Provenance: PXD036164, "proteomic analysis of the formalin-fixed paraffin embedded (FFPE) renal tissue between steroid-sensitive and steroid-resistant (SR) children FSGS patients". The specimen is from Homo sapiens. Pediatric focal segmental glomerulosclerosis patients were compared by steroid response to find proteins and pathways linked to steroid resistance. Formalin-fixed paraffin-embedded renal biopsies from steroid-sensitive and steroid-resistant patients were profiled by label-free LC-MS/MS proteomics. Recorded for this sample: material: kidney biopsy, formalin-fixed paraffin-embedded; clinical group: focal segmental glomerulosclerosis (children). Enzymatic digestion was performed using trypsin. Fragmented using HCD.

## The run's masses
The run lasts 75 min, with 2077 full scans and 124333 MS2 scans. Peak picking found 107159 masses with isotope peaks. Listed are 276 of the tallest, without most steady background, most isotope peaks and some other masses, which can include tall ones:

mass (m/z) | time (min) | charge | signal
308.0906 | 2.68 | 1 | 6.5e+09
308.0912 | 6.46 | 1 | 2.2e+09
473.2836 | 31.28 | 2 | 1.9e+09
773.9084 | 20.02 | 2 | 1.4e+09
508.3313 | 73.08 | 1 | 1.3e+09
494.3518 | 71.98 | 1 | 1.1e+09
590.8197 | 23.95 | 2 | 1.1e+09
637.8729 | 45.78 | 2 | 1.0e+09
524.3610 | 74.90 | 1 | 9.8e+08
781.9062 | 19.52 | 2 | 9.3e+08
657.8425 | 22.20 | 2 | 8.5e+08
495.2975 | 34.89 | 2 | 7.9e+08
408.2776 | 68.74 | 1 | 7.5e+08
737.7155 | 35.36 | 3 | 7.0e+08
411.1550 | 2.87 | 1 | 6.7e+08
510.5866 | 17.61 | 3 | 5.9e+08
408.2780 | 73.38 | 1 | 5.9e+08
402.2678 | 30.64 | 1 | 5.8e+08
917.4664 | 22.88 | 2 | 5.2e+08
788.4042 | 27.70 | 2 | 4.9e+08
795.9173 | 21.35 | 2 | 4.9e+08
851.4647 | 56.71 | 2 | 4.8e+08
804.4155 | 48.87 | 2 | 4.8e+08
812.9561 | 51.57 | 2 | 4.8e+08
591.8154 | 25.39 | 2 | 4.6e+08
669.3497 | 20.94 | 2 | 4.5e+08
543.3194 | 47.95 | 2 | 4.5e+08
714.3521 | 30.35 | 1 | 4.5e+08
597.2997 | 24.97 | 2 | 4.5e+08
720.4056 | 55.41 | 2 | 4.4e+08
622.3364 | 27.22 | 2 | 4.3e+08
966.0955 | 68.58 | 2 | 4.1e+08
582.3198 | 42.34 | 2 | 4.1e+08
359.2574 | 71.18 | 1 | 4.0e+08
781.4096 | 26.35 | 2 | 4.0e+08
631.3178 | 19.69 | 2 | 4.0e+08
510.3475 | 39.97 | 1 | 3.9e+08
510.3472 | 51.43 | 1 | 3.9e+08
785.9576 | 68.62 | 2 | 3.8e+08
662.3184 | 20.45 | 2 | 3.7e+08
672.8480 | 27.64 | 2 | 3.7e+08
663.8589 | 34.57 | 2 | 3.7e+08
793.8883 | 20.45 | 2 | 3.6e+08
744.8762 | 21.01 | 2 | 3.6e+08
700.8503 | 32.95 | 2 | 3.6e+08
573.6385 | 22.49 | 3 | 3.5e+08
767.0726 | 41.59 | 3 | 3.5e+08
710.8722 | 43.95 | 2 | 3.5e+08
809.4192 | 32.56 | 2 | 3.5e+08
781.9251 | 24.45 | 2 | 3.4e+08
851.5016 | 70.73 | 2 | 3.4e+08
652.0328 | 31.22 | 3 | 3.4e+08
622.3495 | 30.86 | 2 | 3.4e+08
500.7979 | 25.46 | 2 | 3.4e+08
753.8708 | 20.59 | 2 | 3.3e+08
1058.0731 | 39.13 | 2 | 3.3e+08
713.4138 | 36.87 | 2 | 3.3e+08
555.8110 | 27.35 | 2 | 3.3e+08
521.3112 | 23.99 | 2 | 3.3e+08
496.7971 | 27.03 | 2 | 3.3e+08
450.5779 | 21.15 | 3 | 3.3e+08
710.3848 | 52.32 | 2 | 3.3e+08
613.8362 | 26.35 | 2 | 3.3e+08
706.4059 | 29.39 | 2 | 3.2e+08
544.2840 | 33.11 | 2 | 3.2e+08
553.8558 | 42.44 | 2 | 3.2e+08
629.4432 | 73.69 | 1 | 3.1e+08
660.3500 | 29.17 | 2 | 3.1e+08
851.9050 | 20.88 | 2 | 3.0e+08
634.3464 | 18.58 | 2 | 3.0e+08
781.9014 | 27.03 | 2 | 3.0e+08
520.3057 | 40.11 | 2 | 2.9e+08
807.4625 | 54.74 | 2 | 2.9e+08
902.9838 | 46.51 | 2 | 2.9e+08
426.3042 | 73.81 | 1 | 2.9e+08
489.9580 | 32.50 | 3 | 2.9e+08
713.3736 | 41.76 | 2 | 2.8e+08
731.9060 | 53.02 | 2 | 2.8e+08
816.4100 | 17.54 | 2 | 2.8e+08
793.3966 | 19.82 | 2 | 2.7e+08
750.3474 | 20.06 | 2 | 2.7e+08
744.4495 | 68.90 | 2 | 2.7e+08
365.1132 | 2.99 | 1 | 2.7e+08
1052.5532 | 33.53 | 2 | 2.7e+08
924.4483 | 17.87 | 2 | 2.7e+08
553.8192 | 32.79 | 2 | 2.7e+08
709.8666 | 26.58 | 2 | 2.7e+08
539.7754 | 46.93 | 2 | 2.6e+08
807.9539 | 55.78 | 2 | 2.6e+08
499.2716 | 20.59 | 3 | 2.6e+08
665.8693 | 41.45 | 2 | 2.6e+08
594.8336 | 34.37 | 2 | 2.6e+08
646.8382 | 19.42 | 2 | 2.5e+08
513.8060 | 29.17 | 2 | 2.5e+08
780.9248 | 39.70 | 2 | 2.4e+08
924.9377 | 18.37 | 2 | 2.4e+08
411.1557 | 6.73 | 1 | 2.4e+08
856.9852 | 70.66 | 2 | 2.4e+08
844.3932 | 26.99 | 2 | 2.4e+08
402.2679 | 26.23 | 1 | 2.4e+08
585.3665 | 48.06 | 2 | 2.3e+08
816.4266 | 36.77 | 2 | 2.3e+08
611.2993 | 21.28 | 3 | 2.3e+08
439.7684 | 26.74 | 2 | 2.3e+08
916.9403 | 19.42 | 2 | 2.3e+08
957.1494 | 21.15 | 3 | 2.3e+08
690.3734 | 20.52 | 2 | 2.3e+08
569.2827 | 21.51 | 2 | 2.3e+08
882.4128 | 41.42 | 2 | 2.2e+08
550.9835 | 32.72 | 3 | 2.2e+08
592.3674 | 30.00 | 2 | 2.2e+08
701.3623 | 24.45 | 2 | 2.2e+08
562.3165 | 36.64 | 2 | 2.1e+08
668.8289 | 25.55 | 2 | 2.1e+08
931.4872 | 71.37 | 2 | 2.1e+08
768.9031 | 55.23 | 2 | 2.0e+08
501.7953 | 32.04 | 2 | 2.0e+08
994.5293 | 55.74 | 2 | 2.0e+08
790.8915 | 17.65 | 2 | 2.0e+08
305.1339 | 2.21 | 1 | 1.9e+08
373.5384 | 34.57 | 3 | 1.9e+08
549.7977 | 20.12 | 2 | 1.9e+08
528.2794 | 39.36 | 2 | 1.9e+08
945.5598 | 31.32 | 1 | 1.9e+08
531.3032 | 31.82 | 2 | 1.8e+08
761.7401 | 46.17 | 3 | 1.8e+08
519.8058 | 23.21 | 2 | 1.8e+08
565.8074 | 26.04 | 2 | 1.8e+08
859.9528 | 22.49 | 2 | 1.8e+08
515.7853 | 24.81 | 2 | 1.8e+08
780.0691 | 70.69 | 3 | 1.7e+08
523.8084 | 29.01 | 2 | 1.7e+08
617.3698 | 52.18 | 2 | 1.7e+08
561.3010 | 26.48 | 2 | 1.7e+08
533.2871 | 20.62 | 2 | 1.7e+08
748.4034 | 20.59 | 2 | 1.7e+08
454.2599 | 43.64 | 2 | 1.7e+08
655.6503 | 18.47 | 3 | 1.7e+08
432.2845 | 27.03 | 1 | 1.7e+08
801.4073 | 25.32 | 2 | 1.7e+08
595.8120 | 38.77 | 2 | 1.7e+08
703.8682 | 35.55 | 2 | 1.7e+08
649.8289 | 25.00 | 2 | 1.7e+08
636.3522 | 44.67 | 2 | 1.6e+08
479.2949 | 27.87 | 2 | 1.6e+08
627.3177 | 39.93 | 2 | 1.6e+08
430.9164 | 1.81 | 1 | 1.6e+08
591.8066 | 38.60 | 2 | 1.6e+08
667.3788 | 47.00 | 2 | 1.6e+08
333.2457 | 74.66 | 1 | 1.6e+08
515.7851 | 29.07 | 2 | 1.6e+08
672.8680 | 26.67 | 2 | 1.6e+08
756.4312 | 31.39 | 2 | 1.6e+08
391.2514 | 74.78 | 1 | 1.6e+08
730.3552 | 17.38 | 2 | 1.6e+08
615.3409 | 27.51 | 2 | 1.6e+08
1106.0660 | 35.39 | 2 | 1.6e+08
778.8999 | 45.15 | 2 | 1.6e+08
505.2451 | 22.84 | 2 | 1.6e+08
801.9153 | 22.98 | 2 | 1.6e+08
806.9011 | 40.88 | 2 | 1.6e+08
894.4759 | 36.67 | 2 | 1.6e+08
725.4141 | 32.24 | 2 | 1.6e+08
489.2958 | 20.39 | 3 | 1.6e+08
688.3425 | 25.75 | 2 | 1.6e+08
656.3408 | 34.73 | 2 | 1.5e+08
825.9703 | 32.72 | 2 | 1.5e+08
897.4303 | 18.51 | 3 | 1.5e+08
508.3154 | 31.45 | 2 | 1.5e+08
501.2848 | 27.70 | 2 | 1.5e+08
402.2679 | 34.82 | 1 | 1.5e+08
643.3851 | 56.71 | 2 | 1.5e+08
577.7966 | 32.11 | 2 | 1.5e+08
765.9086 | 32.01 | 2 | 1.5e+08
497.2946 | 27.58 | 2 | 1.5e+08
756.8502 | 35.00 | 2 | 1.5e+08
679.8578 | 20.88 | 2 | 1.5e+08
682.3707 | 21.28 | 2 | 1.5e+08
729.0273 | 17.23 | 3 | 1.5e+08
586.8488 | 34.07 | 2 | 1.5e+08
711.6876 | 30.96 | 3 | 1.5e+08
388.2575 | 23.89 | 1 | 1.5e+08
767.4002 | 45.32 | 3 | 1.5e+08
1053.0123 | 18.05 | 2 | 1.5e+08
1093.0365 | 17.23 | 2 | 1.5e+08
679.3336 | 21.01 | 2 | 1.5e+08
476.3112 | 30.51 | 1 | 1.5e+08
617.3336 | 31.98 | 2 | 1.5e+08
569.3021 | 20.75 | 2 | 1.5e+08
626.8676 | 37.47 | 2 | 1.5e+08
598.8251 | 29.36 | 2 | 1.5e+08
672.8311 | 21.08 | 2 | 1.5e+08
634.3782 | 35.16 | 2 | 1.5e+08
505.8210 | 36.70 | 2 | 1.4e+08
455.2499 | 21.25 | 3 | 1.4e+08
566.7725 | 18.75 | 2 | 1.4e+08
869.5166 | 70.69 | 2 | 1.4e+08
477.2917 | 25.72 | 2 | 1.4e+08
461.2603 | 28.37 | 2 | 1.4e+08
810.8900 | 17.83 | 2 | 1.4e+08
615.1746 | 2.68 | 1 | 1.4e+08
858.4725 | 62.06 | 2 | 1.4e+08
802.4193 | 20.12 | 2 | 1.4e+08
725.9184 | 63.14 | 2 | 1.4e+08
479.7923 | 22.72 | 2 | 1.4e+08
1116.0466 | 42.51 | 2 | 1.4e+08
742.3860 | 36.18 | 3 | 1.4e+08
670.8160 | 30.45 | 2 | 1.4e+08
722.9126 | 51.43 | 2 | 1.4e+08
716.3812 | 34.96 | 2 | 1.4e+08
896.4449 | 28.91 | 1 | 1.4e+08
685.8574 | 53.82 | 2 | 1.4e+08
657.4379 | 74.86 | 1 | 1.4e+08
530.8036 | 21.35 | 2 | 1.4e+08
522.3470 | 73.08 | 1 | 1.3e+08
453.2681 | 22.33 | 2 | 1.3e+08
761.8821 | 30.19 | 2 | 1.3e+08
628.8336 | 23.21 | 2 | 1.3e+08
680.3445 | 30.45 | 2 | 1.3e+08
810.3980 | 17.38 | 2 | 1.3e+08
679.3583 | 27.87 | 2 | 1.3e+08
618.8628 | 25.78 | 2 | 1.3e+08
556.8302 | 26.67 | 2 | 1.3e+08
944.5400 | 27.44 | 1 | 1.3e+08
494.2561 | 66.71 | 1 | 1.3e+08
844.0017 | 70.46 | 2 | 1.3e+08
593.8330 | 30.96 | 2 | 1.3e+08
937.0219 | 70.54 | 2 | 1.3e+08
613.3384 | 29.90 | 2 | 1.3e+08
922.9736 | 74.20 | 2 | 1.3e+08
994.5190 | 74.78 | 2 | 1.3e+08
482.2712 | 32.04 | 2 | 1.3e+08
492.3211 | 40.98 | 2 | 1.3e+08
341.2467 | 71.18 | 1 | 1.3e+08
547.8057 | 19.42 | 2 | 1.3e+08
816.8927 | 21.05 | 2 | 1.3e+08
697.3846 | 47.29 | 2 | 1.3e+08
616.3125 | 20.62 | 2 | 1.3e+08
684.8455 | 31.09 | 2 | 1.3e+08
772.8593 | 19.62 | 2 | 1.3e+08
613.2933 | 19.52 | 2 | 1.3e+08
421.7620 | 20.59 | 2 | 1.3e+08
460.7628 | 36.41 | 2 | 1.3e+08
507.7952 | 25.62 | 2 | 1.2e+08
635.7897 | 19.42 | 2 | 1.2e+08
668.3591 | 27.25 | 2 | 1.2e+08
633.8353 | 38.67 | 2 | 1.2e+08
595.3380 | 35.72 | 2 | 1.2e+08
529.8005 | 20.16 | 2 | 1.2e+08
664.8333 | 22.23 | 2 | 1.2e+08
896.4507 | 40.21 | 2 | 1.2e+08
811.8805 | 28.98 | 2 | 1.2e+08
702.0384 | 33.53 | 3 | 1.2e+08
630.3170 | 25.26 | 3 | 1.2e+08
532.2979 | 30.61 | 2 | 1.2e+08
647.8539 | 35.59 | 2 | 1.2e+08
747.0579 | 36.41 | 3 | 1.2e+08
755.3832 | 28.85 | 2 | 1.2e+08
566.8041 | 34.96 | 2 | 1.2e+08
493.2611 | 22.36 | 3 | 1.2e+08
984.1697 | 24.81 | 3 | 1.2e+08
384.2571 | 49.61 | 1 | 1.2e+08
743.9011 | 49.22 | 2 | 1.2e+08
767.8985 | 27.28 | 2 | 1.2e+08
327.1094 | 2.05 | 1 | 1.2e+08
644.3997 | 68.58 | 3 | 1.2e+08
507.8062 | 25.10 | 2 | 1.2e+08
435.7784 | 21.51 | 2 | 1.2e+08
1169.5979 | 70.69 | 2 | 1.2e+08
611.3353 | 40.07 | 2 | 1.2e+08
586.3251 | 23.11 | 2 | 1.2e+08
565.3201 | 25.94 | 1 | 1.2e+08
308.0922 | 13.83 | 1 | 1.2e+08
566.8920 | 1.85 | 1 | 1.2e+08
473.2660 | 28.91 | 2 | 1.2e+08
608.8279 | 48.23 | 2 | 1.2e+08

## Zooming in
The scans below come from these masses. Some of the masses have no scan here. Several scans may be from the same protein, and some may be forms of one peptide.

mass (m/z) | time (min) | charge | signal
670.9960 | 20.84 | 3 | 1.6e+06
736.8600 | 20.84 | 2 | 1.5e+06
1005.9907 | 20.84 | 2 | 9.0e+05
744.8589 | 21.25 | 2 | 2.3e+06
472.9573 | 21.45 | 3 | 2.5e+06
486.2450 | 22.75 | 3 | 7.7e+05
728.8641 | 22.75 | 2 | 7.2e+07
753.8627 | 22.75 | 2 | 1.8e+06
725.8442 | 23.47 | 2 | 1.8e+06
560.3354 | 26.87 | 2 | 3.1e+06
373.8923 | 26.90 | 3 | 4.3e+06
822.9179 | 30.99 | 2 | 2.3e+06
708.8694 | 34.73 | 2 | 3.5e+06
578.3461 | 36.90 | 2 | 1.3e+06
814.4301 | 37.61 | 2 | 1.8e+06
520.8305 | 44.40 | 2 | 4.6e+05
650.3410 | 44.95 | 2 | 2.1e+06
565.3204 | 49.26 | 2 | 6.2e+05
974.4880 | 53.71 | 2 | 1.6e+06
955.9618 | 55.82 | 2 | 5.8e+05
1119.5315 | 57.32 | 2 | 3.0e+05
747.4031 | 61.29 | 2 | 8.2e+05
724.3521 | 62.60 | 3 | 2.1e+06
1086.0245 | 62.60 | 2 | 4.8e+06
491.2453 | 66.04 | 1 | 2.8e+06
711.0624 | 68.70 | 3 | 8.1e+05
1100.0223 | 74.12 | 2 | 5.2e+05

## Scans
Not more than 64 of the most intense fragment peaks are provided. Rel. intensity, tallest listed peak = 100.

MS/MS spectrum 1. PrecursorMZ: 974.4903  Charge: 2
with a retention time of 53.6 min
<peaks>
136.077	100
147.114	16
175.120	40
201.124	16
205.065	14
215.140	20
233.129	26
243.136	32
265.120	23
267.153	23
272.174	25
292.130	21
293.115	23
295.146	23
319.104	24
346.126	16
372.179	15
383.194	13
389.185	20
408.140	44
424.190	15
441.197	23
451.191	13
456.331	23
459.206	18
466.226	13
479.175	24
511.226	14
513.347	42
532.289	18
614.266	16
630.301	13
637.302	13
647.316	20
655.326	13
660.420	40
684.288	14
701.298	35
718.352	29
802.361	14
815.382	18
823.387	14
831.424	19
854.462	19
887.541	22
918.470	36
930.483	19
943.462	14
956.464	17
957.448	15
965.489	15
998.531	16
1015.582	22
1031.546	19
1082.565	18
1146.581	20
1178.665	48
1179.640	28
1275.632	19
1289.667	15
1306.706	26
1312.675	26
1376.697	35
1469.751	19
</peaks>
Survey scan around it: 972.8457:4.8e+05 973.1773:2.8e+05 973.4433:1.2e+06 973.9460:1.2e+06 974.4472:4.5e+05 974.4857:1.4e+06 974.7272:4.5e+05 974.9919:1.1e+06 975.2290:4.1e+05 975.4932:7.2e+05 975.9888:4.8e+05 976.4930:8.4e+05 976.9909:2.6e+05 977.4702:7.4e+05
Peptide call: IEESITEDLSLADLM[Oxidation]PR - likely, 70%
Protein: Exosome RNA helicase MTR4 (MTREX, P42285), if the peptide is right
Ion assignments: 175.120: y1, 215.140: a2, 243.136: b2, 272.174: y2, 346.126: EES internal, 372.179: b3, 441.197: b4-H2O, 459.206: b4, 532.289: y4, 630.301: y5-NH3, 647.316: y5, 655.326: b6-H2O, 718.352: y6, 831.424: y7, 918.470: y8, 965.489: p-H2O++, 1031.546: y9, 1146.581: y10, 1275.632: y11, 1312.675: y12-CH4SO, 1376.697: y12

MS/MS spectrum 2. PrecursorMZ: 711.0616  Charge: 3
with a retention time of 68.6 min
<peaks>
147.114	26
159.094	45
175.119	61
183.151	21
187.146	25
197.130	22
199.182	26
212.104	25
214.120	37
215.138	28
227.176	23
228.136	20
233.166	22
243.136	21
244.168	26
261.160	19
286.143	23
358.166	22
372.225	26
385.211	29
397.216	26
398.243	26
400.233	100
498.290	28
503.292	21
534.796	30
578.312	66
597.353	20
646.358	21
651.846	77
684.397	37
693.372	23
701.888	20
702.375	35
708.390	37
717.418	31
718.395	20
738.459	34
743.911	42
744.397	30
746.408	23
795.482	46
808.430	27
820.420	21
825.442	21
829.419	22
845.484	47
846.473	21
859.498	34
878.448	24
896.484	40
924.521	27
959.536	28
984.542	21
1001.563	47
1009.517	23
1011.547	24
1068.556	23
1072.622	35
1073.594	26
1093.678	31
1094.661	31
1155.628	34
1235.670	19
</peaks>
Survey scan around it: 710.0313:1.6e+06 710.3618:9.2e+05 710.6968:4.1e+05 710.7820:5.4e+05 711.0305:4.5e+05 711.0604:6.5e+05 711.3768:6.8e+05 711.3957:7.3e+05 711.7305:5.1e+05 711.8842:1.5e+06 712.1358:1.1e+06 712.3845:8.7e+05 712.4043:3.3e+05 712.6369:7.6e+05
Peptide call: [Carbamidomethyl]-LDVLVNNAYAGVQTILNTR - likely, 65% / LD[Carbamidomethyl]VLVNNAYAGVQTILNTR - unlikely, 25%
The site of the modification is ambiguous.
Protein: Dehydrogenase/reductase SDR family member 1 (DHRS1, Q96LJ7)
Ion assignments under the best match: 175.119: y1, 228.136: AGV internal, 286.143: b2, 385.211: b3, 498.290: b4, 503.292: y4, 597.353: b5, 701.888: y13-H2O++, 702.375: y13-NH3++, 717.418: y6, 808.430: b7-NH3, 825.442: b7, 845.484: y7, 896.484: b8, 984.542: y9-NH3, 1001.563: y9, 1072.622: y10, 1235.670: y11

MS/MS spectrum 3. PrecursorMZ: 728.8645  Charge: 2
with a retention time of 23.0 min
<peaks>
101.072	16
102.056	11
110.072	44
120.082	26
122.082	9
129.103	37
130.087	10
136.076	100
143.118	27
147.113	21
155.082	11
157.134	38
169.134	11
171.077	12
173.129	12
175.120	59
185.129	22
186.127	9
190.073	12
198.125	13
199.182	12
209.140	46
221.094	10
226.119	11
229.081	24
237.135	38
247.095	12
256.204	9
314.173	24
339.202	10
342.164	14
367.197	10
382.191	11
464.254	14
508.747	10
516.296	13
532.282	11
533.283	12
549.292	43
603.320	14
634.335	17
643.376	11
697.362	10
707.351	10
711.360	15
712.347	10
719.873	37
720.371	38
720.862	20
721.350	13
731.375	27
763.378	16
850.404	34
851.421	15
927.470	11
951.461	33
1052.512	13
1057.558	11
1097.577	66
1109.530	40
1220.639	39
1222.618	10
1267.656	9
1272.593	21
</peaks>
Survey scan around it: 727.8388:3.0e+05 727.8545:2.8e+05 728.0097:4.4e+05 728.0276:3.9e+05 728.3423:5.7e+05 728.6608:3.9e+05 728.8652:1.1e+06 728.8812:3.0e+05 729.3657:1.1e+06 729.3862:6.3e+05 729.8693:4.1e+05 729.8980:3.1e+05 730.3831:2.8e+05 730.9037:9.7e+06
Peptide call: ALYGTTSETATWR - confident, 99%
Protein: Neprilysin (MME, P08473)
Ion assignments: 102.056: E immonium, 136.076: Y immonium, 157.134: a2, 175.120: y1, 185.129: b2, 382.191: y6++, 533.283: y4, 634.335: y5, 763.378: y6, 850.404: y7, 951.461: y8, 1052.512: y9, 1109.530: y10, 1272.593: y11

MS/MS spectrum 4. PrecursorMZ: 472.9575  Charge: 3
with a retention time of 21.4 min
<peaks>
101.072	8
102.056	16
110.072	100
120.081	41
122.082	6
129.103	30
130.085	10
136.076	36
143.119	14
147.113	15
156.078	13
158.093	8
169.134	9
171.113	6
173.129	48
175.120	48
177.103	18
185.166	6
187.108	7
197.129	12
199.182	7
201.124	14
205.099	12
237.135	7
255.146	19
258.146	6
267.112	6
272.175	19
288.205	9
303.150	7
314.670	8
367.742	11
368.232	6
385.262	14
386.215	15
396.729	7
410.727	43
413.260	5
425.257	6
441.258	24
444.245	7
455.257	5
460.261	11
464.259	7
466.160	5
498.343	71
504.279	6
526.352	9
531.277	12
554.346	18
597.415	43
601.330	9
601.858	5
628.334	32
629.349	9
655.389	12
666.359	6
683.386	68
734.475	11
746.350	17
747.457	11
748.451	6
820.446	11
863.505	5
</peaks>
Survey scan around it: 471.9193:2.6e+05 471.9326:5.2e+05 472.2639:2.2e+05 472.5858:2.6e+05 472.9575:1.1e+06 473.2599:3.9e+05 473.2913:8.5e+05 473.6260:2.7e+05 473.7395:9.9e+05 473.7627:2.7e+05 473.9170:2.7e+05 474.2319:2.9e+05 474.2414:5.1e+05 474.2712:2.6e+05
Peptide call: RVNAIEHVIIPR - confident, 99%
Protein: V-type proton ATPase subunit D (ATP6V1D, Q9Y5K8)
Ion assignments: 102.056: E immonium, 110.072: H immonium, 120.081: b2-NH3++, 158.093: y1-NH3, 175.120: y1, 177.103: b3-NH3++, 237.135: HV internal, 255.146: y2-NH3, 267.112: EH internal, 272.175: y2, 367.742: y6++, 368.232: y3-NH3, 385.262: y3, 410.727: b7++, 441.258: b4, 460.261: b8++, 498.343: y4, 526.352: a5, 554.346: b5, 597.415: y5, 655.389: a6, 666.359: b6-NH3, 683.386: b6, 734.475: y6, 820.446: b7, 863.505: y7

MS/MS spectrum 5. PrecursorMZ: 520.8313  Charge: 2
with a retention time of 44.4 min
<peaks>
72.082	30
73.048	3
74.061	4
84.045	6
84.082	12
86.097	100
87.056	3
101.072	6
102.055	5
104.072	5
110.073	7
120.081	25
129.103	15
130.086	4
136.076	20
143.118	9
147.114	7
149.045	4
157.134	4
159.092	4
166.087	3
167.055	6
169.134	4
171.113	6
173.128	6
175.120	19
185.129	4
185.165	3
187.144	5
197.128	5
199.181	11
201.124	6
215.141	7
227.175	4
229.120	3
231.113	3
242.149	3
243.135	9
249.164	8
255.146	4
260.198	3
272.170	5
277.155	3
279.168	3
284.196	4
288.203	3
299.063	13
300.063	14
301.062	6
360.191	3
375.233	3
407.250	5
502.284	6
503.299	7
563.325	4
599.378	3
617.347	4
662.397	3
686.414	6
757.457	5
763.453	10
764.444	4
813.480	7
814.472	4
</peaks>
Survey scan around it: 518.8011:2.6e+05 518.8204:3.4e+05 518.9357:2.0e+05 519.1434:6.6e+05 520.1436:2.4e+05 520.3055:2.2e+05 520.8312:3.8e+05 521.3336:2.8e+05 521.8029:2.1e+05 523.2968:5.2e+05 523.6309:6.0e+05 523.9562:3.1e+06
Peptide call: GLLATSLLPR - confident, 98%
Protein: RNA polymerase II-associated protein 1 (RPAP1, Q9BWH6)
Ion assignments: 74.061: T immonium, 86.097: L/I immonium, 143.118: a2, 171.113: b2, 175.120: y1, 255.146: y2-NH3, 272.170: y2, 284.196: b3, 686.414: y6, 757.457: y7

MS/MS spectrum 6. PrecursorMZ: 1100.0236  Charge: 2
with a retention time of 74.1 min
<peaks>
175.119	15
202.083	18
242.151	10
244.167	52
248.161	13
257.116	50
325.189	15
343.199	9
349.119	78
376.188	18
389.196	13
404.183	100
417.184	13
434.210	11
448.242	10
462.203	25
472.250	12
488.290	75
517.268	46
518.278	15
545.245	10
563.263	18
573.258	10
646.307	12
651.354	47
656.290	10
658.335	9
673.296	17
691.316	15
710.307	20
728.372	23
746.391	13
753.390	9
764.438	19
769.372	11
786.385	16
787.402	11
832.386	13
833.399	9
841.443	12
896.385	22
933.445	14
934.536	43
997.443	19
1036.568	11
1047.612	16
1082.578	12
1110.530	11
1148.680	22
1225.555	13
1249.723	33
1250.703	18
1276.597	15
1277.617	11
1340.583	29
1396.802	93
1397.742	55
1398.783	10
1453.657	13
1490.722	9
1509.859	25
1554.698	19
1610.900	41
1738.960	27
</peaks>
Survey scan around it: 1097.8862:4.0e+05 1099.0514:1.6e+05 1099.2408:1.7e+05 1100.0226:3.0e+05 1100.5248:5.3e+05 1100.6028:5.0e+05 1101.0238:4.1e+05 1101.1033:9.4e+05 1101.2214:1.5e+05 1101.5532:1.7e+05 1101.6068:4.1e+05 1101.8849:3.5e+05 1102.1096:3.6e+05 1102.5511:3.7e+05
Peptide call: [Formyl]-EVFIQTLDDLTWM[Oxidation]DAETK - probable, 90%
Protein: Neprilysin (MME, P08473)
Ion assignments: 248.161: y2, 257.116: b2, 325.189: IQT-H2O internal, 343.199: IQT internal, 376.188: a3, 404.183: b3, 448.242: y4, 488.290: VFIQ internal, 517.268: b4, 563.263: y5, 646.307: y6-CH4SO, 710.307: y6, 728.372: b6-H2O, 832.386: y7-CH4SO, 841.443: b7-H2O, 896.385: y7, 997.443: y8, 1110.530: y9, 1225.555: y10, 1340.583: y11, 1453.657: y12, 1554.698: y13

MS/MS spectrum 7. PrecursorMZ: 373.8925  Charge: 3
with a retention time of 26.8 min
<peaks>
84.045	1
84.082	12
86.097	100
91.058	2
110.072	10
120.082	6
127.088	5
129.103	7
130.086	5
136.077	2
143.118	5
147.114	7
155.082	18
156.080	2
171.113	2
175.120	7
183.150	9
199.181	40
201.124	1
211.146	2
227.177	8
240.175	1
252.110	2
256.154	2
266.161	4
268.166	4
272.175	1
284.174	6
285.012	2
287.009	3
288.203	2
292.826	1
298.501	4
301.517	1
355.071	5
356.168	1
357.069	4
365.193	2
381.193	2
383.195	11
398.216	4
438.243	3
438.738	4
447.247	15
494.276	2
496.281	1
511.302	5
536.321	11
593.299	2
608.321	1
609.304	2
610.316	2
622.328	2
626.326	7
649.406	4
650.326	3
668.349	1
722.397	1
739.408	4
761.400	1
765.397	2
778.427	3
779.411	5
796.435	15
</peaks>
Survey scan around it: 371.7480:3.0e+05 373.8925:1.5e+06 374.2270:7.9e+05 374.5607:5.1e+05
Peptide call: LLPGLDLNHK - confident, 99%
Protein: Neprilysin (MME, P08473)
Ion assignments: 84.082: K-NH3 immonium, 86.097: L/I immonium, 110.072: H immonium, 127.088: PG-CO internal, 129.103: y1-H2O, 130.086: y1-NH3, 143.118: GL-CO internal, 147.114: y1, 155.082: PG internal, 171.113: GL internal, 183.150: LP-CO internal, 199.181: a2, 211.146: LP internal, 227.177: b2, 252.110: NH internal, 256.154: y4++, 266.161: y2-H2O, 268.166: LPG internal, 284.174: y2, 298.501: y8+++, 365.193: LNH internal, 381.193: y3-NH3, 383.195: PGLD internal, 398.216: y3, 438.243: y8-H2O++, 438.738: y8-NH3++, 447.247: y8++, 494.276: y4-NH3, 496.281: PGLDL internal, 511.302: y4, 608.321: y5-H2O, 609.304: y5-NH3, 626.326: y5, 739.408: y6, 778.427: y7-H2O, 779.411: y7-NH3, 796.435: y7

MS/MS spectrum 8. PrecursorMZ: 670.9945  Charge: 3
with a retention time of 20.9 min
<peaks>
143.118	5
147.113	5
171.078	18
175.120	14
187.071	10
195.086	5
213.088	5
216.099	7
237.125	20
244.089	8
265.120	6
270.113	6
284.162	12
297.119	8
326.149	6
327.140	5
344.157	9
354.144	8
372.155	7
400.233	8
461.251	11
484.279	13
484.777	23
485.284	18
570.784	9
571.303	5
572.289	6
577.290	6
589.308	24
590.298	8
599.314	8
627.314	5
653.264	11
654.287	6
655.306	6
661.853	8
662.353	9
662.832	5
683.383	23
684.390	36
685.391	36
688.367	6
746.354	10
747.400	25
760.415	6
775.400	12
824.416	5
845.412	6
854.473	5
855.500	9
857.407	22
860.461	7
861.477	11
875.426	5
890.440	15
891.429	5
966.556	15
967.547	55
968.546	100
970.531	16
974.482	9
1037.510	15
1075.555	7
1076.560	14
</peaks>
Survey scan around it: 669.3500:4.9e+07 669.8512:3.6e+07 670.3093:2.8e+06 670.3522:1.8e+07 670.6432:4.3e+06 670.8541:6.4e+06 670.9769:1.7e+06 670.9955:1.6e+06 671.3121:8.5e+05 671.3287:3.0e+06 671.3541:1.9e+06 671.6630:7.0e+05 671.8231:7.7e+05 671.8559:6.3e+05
Peptide call: KN[Deamidated]GVQAM[Oxidation]VEFDSVQSAQR - probable, 85% / KNGVQ[Deamidated]AM[Oxidation]VEFDSVQSAQR - unlikely, 10%
The site of the modification is ambiguous.
Protein: Heterogeneous nuclear ribonucleoprotein L (HNRNPL, P14866)
Ion assignments under the best match: 175.120: y1, 461.251: y4, 571.303: y5-H2O, 572.289: y5-NH3, 589.308: y5, 599.314: b6, 688.367: y6, 746.354: b7, 775.400: y7, 845.412: b8, 875.426: y16-H2O++, 890.440: y8, 974.482: b9, 1037.510: y9

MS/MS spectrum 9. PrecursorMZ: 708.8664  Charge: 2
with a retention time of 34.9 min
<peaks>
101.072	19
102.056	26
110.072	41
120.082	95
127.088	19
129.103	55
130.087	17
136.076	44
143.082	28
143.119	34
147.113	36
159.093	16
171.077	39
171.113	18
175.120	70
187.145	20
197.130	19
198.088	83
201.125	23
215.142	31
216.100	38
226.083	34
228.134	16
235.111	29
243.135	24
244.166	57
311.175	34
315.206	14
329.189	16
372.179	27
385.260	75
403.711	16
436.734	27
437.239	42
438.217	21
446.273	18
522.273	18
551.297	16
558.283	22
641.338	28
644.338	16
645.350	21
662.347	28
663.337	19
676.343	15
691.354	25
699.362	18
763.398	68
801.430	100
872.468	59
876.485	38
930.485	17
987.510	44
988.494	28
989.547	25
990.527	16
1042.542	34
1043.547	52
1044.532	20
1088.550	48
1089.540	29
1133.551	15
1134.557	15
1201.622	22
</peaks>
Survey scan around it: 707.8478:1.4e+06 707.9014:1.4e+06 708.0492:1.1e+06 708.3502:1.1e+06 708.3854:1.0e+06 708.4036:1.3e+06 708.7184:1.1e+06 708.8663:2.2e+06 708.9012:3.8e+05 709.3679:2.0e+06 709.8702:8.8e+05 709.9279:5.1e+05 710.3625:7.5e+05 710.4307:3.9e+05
Peptide call: [Formyl]-TIEYLQPNPASR - unlikely, 25%
Protein: Endophilin-A1 (SH3GL2, Q99962) (or a close relative), if the peptide is right
Ion assignments: 101.072: Q immonium, 102.056: a1, 136.076: Y immonium, 175.120: y1, 215.142: a2, 243.135: b2, 372.179: b3, 641.338: y6, 644.338: y11++

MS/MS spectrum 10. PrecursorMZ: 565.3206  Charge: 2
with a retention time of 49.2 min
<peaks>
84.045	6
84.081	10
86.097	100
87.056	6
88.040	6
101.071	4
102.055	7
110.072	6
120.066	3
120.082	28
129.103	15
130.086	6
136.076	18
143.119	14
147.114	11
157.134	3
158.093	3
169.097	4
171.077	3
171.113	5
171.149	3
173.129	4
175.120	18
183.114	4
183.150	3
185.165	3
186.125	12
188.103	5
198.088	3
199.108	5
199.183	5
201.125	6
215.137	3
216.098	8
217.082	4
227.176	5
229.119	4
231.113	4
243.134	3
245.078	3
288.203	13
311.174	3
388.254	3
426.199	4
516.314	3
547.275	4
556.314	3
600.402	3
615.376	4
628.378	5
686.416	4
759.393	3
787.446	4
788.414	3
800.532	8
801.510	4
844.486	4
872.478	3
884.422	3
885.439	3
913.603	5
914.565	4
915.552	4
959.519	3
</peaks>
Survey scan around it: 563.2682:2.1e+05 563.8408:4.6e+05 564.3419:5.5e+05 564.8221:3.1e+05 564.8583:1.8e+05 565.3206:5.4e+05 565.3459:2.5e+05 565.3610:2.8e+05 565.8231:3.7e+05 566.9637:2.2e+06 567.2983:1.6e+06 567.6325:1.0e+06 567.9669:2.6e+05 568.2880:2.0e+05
Peptide call: [Formyl]-GLSGTAVLDLR - possible, 60% / GLS[Formyl]GTAVLDLR - unlikely, 20% / GLSGT[Formyl]AVLDLR - unlikely, 10%
The site of the modification is ambiguous.
Protein: Aminopeptidase B (RNPEP, Q9H4A4)
Ion assignments under the best match: 86.097: L/I immonium, 88.040: D immonium, 158.093: y1-NH3, 171.113: a2, 175.120: y1, 199.108: b2, 288.203: y2, 426.199: b5-H2O, 516.314: y4, 556.314: p-H2O++, 615.376: y5, 686.416: y6, 844.486: y8

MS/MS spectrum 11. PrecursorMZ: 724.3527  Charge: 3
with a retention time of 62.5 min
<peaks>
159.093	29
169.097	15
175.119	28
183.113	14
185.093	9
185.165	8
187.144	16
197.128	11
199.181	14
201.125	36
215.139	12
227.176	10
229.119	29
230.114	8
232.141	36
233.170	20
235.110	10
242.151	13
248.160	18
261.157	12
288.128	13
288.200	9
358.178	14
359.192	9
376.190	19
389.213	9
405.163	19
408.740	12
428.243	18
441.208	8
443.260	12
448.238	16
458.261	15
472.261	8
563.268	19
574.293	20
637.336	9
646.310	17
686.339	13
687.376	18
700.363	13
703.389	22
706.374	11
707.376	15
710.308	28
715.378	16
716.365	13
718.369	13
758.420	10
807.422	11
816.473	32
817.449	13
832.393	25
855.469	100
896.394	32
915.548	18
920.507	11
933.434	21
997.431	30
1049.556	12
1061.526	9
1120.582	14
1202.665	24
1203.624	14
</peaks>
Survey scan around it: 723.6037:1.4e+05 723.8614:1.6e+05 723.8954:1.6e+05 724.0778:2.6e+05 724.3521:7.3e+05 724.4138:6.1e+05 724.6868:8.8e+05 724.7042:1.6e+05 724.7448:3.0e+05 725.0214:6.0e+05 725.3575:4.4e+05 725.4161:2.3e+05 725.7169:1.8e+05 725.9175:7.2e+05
Compared with scan 6, this peptide measures about 28.00 Da lighter. Recurring here: scan 6's y2, y4, y5, y6, y7 and y8. Shifted by that mass: that scan's b2 to 229.119, b3 to 376.190.
Peptide call: EVFIQTLDDLTWM[Oxidation]DAETK - confident, 99%
Protein: Neprilysin (MME, P08473)
Ion assignments: 159.093: W immonium, 201.125: a2, 229.119: b2, 248.160: y2, 358.178: b3-H2O, 359.192: y3-H2O, 376.190: b3, 448.238: y4, 563.268: y5, 646.310: y6-CH4SO, 700.363: b6-H2O, 710.308: y6, 718.369: b6, 896.394: y7, 933.434: y8-CH4SO, 997.431: y8, 1061.526: b9

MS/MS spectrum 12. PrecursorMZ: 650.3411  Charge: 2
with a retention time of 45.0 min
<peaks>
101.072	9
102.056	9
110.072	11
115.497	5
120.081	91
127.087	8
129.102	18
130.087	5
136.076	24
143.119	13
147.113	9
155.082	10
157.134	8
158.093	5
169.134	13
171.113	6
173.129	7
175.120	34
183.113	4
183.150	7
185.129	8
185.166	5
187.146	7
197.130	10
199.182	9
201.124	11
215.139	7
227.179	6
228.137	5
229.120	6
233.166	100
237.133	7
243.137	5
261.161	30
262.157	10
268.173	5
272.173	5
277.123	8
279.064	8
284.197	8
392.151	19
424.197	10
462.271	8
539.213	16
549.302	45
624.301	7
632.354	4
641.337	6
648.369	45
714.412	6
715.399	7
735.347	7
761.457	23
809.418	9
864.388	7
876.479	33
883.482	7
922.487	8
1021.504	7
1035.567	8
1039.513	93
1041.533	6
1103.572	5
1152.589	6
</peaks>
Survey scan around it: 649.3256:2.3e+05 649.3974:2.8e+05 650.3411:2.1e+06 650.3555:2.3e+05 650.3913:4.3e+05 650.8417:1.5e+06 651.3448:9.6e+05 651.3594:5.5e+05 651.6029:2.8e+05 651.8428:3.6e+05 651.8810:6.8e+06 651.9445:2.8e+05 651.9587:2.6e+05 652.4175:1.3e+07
Peptide call: FIM[Dioxidation]DLVSSLSR - probable, 90%
Protein: Neprilysin (MME, P08473)
Ion assignments: 120.081: F immonium, 158.093: y1-NH3, 173.129: SL-CO internal, 175.120: y1, 183.113: SL-H2O internal, 201.124: SL internal, 229.120: DL internal, 233.166: a2, 261.161: b2, 277.123: IM[Dioxidation] internal, 279.064: M[Dioxidation]D internal, 392.151: IM[Dioxidation]D internal, 424.197: b3, 462.271: y4, 539.213: b4, 549.302: y5, 641.337: p-H2O++, 648.369: y6, 761.457: y7, 876.479: y8, 1021.504: y9-H2O, 1039.513: y9, 1152.589: y10

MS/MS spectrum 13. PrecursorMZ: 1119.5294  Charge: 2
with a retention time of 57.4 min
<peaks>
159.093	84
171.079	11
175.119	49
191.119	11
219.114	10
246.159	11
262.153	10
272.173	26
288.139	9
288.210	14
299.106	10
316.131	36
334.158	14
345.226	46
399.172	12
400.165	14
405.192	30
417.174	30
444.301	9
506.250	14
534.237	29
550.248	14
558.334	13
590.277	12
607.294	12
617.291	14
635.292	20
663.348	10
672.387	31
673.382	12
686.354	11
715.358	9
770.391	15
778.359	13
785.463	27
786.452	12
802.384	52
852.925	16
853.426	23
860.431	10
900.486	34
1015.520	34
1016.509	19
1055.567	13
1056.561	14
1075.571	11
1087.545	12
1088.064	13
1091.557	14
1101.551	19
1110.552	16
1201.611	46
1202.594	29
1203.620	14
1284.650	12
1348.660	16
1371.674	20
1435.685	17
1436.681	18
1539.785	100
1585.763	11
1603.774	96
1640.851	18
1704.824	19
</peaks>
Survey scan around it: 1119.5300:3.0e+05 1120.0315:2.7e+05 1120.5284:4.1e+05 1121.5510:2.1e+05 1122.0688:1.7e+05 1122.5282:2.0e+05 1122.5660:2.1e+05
Peptide call: AFWETPASM[Oxidation]WDDINNVGLR - confident, 99%
Protein: Dehydrogenase/reductase SDR family member 1 (DHRS1, Q96LJ7)
Ion assignments: 159.093: W immonium, 175.119: y1, 191.119: a2, 219.114: b2, 288.210: y2, 316.131: WE internal, 334.158: FW internal, 345.226: y3, 405.192: b3, 444.301: y4, 534.237: b4, 558.334: y5, 607.294: a5, 635.292: b5, 672.387: y6, 785.463: y7, 802.384: y14++, 852.925: y15++, 853.426: y15++ isotope, 900.486: y8, 1015.520: y9, 1201.611: y10, 1348.660: y11, 1371.674: y12-CH4SO, 1435.685: y12, 1436.681: y12 isotope, 1585.763: y14-H2O, 1603.774: y14, 1704.824: y15

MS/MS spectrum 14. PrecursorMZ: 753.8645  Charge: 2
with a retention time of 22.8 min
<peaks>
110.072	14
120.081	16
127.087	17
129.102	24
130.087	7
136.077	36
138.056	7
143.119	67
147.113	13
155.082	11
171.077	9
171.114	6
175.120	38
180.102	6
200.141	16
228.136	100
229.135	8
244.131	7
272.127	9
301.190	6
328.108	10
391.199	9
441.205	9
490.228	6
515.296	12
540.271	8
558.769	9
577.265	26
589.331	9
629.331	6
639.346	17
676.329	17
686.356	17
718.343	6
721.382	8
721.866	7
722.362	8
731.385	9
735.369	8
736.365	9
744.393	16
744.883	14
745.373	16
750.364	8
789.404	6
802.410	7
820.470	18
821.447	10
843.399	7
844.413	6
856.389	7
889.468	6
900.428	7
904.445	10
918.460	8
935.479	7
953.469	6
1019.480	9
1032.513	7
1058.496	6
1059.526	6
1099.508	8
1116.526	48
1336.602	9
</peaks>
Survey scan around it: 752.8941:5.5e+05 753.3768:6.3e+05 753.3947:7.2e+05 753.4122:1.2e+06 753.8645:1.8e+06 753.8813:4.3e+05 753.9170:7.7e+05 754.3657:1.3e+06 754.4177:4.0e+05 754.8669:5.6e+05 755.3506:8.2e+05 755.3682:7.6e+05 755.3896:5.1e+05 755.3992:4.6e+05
Peptide call: [Carbamidomethyl]-IGYPDDIVSNDNK - probable, 85%
Protein: Neprilysin (MME, P08473)
Ion assignments: 129.102: y1-H2O, 130.087: y1-NH3, 136.077: Y immonium, 143.119: a1, 147.113: y1, 171.114: b1, 200.141: a2, 228.136: b2, 244.131: y2-NH3, 391.199: b3, 490.228: y4, 540.271: PDDIV internal, 558.769: y10++, 577.265: y5, 676.329: y6, 789.404: y7, 904.445: y8, 1019.480: y9, 1099.508: y10-NH3, 1116.526: y10, 1336.602: y12

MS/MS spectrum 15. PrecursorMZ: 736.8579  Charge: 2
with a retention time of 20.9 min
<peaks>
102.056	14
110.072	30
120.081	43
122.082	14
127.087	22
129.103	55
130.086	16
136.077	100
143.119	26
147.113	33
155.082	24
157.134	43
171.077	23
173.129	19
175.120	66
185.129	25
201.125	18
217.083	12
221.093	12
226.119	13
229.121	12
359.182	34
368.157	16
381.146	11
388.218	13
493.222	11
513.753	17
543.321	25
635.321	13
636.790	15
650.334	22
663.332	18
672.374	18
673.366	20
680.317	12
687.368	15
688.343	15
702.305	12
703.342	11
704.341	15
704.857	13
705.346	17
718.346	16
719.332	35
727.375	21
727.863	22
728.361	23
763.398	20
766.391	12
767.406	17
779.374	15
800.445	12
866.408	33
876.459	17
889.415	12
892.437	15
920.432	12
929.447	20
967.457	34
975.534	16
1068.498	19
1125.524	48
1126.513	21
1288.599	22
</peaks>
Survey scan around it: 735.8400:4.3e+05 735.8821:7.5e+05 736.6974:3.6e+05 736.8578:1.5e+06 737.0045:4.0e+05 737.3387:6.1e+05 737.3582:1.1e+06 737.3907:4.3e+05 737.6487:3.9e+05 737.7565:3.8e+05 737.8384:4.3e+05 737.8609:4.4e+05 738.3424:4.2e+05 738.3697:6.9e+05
Peptide call: ALYGTTSETATW[Oxidation]R - unlikely, 35%
Protein: Neprilysin (MME, P08473), if the peptide is right
Ion assignments: 102.056: E immonium, 136.077: Y immonium, 157.134: a2, 175.120: y1, 185.129: b2, 359.182: y2-H2O, 650.334: y5, 727.863: p-H2O++, 728.361: p-H2O++ isotope, 779.374: y6, 866.408: y7, 967.457: y8, 1068.498: y9, 1125.524: y10, 1288.599: y11

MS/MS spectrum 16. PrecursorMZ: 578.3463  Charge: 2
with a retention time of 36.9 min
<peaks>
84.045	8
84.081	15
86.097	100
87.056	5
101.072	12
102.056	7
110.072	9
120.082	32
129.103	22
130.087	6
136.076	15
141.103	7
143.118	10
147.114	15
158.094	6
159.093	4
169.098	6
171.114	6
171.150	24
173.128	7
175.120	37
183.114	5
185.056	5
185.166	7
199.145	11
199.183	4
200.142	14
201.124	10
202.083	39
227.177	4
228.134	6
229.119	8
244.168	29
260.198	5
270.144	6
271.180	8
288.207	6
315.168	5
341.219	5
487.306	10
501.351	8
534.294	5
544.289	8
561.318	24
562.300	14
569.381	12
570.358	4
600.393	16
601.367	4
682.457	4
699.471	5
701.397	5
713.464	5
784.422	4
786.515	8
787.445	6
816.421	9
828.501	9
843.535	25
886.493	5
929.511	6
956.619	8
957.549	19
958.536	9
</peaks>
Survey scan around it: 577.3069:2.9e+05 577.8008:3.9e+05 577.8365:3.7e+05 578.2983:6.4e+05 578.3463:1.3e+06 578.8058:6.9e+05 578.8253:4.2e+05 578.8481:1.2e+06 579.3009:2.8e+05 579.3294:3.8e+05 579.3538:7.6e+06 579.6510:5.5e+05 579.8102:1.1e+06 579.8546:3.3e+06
Peptide call: VVEDLIAQIR - confident, 99%
Protein: Neprilysin (MME, P08473)
Ion assignments: 84.045: E-H2O immonium, 86.097: L/I immonium, 101.072: Q immonium, 102.056: E immonium, 158.094: y1-NH3, 171.150: a2, 175.120: y1, 199.145: b2, 271.180: y2-NH3, 288.207: y2, 487.306: y4, 600.393: y5, 713.464: y6, 828.501: y7, 957.549: y8

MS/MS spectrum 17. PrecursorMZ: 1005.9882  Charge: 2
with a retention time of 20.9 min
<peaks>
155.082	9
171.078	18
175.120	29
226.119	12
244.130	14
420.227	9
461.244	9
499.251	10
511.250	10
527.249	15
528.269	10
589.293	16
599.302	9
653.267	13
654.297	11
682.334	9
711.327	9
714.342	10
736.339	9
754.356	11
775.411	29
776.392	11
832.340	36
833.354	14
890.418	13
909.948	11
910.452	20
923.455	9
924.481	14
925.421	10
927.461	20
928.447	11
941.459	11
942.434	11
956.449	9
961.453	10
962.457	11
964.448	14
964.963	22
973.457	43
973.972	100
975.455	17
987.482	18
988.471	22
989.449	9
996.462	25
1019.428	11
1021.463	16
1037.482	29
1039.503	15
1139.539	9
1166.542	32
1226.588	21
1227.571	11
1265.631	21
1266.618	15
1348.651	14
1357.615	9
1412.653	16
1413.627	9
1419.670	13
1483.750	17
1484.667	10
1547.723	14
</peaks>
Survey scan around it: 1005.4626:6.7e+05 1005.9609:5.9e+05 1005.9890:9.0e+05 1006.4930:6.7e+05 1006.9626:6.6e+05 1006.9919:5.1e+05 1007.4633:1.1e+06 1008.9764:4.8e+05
The same neutral mass as scan 8, in a different charge state and at about the same time. Recurring here: that scan's y1, y4 and y7.
Peptide call: KN[Deamidated]GVQAM[Oxidation]VEFDSVQSAQR - probable, 90%
Protein: Heterogeneous nuclear ribonucleoprotein L (HNRNPL, P14866)
Ion assignments: 175.120: y1, 226.119: b2-H2O, 244.130: b2, 461.244: y4, 511.250: b5-NH3, 528.269: b5, 775.411: y7, 890.418: y8, 956.449: b9-H2O, 1037.482: y9, 1166.542: y10, 1265.631: y11, 1348.651: y12-CH4SO, 1412.653: y12

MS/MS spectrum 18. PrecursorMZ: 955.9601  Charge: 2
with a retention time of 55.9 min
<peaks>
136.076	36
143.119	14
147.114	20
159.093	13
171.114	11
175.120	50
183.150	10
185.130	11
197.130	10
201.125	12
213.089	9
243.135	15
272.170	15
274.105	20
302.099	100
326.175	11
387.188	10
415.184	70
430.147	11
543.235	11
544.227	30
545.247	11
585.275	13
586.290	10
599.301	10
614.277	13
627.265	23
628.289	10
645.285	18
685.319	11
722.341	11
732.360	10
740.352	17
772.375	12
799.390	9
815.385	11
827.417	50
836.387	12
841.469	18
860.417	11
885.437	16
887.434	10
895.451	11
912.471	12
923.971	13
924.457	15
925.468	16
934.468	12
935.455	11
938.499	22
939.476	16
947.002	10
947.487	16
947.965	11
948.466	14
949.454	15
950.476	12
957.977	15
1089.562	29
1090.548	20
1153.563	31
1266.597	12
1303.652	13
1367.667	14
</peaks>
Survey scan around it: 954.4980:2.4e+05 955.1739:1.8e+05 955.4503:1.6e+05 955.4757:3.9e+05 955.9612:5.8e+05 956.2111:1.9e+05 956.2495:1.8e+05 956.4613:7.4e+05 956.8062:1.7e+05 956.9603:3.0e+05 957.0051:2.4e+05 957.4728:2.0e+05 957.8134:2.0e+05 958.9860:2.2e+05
Peptide call: [Formyl]-SDALETLGFLNHYQM[Oxidation]K - probable, 90%
Protein: Heterogeneous nuclear ribonucleoprotein L (HNRNPL, P14866)
Ion assignments: 136.076: Y immonium, 147.114: y1, 274.105: a3, 302.099: b3, 387.188: a4, 415.184: b4, 543.235: NHYQ internal, 544.227: b5, 585.275: y4, 627.265: b6-H2O, 645.285: b6, 722.341: y5, 740.352: b7-H2O, 772.375: y6-CH4SO, 815.385: b8, 836.387: y6, 949.454: y7, 1089.562: y9-CH4SO, 1153.563: y9, 1367.667: y11

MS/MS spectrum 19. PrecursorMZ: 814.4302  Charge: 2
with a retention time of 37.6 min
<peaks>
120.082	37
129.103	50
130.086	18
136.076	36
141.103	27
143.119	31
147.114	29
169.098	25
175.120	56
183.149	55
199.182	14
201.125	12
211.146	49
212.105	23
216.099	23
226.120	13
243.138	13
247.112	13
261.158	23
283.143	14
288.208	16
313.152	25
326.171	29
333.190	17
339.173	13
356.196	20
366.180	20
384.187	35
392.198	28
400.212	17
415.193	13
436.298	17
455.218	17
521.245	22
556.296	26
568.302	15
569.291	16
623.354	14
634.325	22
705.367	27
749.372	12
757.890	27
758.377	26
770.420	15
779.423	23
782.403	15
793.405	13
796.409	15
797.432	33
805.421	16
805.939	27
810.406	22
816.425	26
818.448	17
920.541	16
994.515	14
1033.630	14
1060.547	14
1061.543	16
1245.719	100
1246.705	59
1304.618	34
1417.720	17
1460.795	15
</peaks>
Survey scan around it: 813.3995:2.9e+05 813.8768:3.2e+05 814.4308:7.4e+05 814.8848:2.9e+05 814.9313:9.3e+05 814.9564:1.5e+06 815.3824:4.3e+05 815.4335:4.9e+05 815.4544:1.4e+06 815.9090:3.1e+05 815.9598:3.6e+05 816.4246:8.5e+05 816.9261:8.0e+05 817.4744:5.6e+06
Peptide call: LPIDENQLALEMNK - confident, 99%
Protein: Neprilysin (MME, P08473)
Ion assignments: 129.103: y1-H2O, 130.086: y1-NH3, 147.114: y1, 183.149: a2, 211.146: b2, 261.158: y2, 326.171: PID internal, 356.196: NQL internal, 392.198: y3, 455.218: PIDE internal, 521.245: y4, 568.302: b5, 634.325: y5, 705.367: y6, 749.372: y13-NH3++, 757.890: y13++, 805.421: p-H2O++, 810.406: b7, 818.448: y7, 994.515: b9, 1060.547: y9, 1061.543: y9 isotope, 1304.618: y11, 1417.720: y12

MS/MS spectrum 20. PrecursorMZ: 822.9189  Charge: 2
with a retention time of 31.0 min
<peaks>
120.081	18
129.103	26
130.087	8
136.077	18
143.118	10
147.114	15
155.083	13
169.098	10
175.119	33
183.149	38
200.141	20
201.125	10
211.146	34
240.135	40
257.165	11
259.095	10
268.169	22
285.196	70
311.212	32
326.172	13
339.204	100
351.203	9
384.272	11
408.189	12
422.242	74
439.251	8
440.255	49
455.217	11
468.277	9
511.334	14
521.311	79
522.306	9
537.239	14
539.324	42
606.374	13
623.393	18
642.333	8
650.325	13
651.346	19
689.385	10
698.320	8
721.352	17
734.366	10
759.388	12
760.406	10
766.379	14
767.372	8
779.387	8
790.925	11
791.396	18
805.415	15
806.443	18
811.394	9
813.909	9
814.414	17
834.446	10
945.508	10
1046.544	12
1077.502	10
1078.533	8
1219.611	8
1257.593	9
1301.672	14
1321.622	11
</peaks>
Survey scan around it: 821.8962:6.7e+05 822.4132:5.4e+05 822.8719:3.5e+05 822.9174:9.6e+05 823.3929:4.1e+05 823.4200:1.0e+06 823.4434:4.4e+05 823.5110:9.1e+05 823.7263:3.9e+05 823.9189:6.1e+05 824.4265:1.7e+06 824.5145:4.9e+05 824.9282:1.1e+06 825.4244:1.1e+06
Compared with scan 19, this peptide measures about 16.98 Da heavier. Shared peaks include that scan's b2 and y1. Shifted by that mass, divided by the ion's charge: scan 19's y11 to 1321.622, y13++ to 766.379.
Peptide call: LPIDENQ[Deamidated]LALEM[Oxidation]NK - possible, 55% / LPIDEN[Deamidated]QLALEM[Oxidation]NK - possible, 40%
The site of the modification is ambiguous.
Protein: Neprilysin (MME, P08473)
Ion assignments under the best match: 129.103: y1-H2O, 130.087: y1-NH3, 147.114: y1, 183.149: a2, 211.146: b2, 408.189: y3, 439.251: b4, 537.239: y4, 650.325: y5, 721.352: y6, 766.379: y13++, 811.394: b7, 813.909: p-H2O++, 814.414: p-NH3++, 834.446: y7, 1219.611: b11-H2O, 1321.622: y11

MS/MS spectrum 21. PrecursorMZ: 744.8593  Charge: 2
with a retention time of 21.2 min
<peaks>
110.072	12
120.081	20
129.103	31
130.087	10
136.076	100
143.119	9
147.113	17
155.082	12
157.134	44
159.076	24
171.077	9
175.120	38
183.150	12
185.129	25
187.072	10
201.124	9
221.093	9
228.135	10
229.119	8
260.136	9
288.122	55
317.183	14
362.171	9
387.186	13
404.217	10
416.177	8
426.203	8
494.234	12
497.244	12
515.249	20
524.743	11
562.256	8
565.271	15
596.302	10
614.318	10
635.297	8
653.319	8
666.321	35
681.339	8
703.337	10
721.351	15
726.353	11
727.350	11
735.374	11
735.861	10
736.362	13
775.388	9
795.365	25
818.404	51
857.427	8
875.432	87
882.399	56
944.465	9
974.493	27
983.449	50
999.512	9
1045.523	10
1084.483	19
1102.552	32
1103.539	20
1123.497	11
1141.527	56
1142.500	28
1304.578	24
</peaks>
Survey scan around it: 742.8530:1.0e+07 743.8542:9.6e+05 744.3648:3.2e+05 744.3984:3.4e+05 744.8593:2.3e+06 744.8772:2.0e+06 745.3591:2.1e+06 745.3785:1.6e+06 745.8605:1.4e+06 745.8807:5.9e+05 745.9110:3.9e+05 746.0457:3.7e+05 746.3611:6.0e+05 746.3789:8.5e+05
Relative to scan 3, the neutral mass is about 31.99 Da heavier. Recurring here: that scan's b2 and y1. Shifted by that mass: that scan's y4 to 565.271, y5 to 666.321, y6 to 795.365, y7 to 882.399, y8 to 983.449.
Peptide call: ALYGTTSETATW[Dioxidation]R - probable, 90%
Protein: Neprilysin (MME, P08473)
Ion assignments: 136.076: Y immonium, 157.134: a2, 159.076: GT internal, 175.120: y1, 185.129: b2, 221.093: YG internal, 494.234: y3, 562.256: y10-H2O++, 565.271: y4, 666.321: y5, 735.861: p-H2O++, 736.362: p-H2O++ isotope, 795.365: y6, 882.399: y7, 983.449: y8, 1084.483: y9, 1123.497: y10-H2O, 1141.527: y10, 1304.578: y11

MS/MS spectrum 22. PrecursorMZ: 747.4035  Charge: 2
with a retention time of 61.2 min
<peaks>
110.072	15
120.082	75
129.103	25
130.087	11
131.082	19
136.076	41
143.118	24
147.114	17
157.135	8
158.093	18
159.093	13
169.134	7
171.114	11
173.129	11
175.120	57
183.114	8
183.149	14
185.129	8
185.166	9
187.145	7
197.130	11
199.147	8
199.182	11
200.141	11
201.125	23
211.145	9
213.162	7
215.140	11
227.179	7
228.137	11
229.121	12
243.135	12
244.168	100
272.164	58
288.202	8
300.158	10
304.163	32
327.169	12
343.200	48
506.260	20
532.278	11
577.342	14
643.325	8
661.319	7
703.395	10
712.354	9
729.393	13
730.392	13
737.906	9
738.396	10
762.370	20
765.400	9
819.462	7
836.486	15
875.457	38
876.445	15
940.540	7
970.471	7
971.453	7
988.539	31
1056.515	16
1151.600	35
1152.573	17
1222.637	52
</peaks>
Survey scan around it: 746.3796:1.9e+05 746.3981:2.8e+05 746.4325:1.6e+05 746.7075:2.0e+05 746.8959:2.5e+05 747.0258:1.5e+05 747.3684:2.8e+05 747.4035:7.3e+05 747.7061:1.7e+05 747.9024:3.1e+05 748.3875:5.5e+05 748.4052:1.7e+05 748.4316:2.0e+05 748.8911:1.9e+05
Peptide call: [Carbamidomethyl]-TLAYIITELDER - possible, 60%
Protein: V-type proton ATPase subunit D (ATP6V1D, Q9Y5K8), if the peptide is right
Ion assignments: 131.082: a1, 136.076: Y immonium, 157.135: LA-CO internal, 158.093: y1-NH3, 175.120: y1, 185.129: LA internal, 187.145: IT-CO internal, 197.130: IT-H2O internal, 199.182: II-CO internal, 201.125: LD-CO internal, 215.140: IT internal, 227.179: II internal, 229.121: LD internal, 243.135: EL internal, 244.168: a2, 272.164: b2, 304.163: y2, 343.200: b3, 506.260: b4, 532.278: y4, 661.319: y5, 738.396: p-H2O++, 762.370: y6, 875.457: y7, 988.539: y8, 1151.600: y9, 1222.637: y10

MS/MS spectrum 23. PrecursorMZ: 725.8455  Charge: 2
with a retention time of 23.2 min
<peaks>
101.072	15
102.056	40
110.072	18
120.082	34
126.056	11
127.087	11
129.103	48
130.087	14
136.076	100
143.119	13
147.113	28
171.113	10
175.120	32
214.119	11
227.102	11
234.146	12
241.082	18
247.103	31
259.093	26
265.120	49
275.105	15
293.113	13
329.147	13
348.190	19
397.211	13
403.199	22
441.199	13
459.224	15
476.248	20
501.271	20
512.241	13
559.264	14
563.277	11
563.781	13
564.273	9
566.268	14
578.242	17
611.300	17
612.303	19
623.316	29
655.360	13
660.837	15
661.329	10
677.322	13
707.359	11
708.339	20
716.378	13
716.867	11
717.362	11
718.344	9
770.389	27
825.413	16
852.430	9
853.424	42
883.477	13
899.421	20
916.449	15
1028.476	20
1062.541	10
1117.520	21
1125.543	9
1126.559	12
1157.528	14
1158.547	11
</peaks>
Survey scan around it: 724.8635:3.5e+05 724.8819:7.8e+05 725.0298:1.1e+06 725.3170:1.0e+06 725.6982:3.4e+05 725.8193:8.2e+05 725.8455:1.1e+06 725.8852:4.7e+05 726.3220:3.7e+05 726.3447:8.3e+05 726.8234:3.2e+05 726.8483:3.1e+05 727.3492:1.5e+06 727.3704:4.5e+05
Peptide call: IGYPDDIVSNDN[Deamidated]K - possible, 45% / IGYPDDIVSN[Deamidated]DNK - unlikely, 20%
The site of the modification is ambiguous.
Protein: Neprilysin (MME, P08473), if the peptide is right
Ion assignments under the best match: 129.103: y1-H2O, 130.087: y1-NH3, 136.076: Y immonium, 143.119: a2, 147.113: y1, 171.113: b2, 559.264: y10++, 578.242: y5, 677.322: y6, 1117.520: y10

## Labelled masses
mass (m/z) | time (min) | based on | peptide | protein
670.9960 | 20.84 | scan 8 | KN[Deamidated]GVQAM[Oxidation]VEFDSVQSAQR (site uncertain) | HNRNPL
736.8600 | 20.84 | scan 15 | ALYGTTSETATW[Oxidation]R (only a guess) | MME, if the peptide is right
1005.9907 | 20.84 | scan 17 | KN[Deamidated]GVQAM[Oxidation]VEFDSVQSAQR | HNRNPL
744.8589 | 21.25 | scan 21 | ALYGTTSETATW[Dioxidation]R | MME
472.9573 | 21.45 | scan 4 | RVNAIEHVIIPR | ATP6V1D
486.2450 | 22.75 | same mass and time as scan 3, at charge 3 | ALYGTTSETATWR | MME
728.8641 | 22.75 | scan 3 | ALYGTTSETATWR | MME
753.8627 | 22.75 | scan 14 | [Carbamidomethyl]-IGYPDDIVSNDNK | MME
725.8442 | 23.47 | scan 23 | IGYPDDIVSNDN[Deamidated]K (only a guess) | MME, if the peptide is right
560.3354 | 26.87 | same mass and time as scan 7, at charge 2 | LLPGLDLNHK | MME
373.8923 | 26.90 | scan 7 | LLPGLDLNHK | MME
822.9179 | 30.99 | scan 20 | LPIDENQ[Deamidated]LALEM[Oxidation]NK (site uncertain) | MME
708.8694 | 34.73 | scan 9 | [Formyl]-TIEYLQPNPASR (only a guess) | SH3GL2 (or a close relative), if the peptide is right
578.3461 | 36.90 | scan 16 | VVEDLIAQIR | MME
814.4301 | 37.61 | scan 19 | LPIDENQLALEMNK | MME
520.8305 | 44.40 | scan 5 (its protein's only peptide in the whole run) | GLLATSLLPR | RPAP1 (rests on one peptide)
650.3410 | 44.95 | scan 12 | FIM[Dioxidation]DLVSSLSR | MME
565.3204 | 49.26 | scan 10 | [Formyl]-GLSGTAVLDLR (site uncertain) | RNPEP
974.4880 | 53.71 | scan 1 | IEESITEDLSLADLM[Oxidation]PR (uncertain) | MTREX, if the peptide is right
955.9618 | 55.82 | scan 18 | [Formyl]-SDALETLGFLNHYQM[Oxidation]K | HNRNPL
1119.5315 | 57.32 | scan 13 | AFWETPASM[Oxidation]WDDINNVGLR | DHRS1
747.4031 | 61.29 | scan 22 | [Carbamidomethyl]-TLAYIITELDER (uncertain) | ATP6V1D, if the peptide is right
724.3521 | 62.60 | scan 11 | EVFIQTLDDLTWM[Oxidation]DAETK | MME
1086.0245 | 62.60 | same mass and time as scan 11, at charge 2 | EVFIQTLDDLTWM[Oxidation]DAETK | MME
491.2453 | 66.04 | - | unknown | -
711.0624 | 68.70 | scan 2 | [Carbamidomethyl]-LDVLVNNAYAGVQTILNTR (site uncertain) | DHRS1
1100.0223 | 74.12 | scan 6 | [Formyl]-EVFIQTLDDLTWM[Oxidation]DAETK | MME

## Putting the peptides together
- Scans 2 and 13: 2 peptides of Dehydrogenase/reductase SDR family member 1 (DHRS1, Q96LJ7). These scans cover residues 86-104 and 107-125 of its 313 residues.
- Scans 3, 6, 7, 11, 12, 14, 16, 19, 20 and 21: 7 peptides of Neprilysin (MME, P08473). These scans cover residues 262-275, 375-385, 397-409, 439-466, 480-492 and 674-683 of its 750 residues. Scans 15 and 23 may belong here too.
- Scans 8, 17 and 18: 2 peptides of Heterogeneous nuclear ribonucleoprotein L (HNRNPL, P14866). These scans cover residues 229-246 and 553-568 of its 589 residues.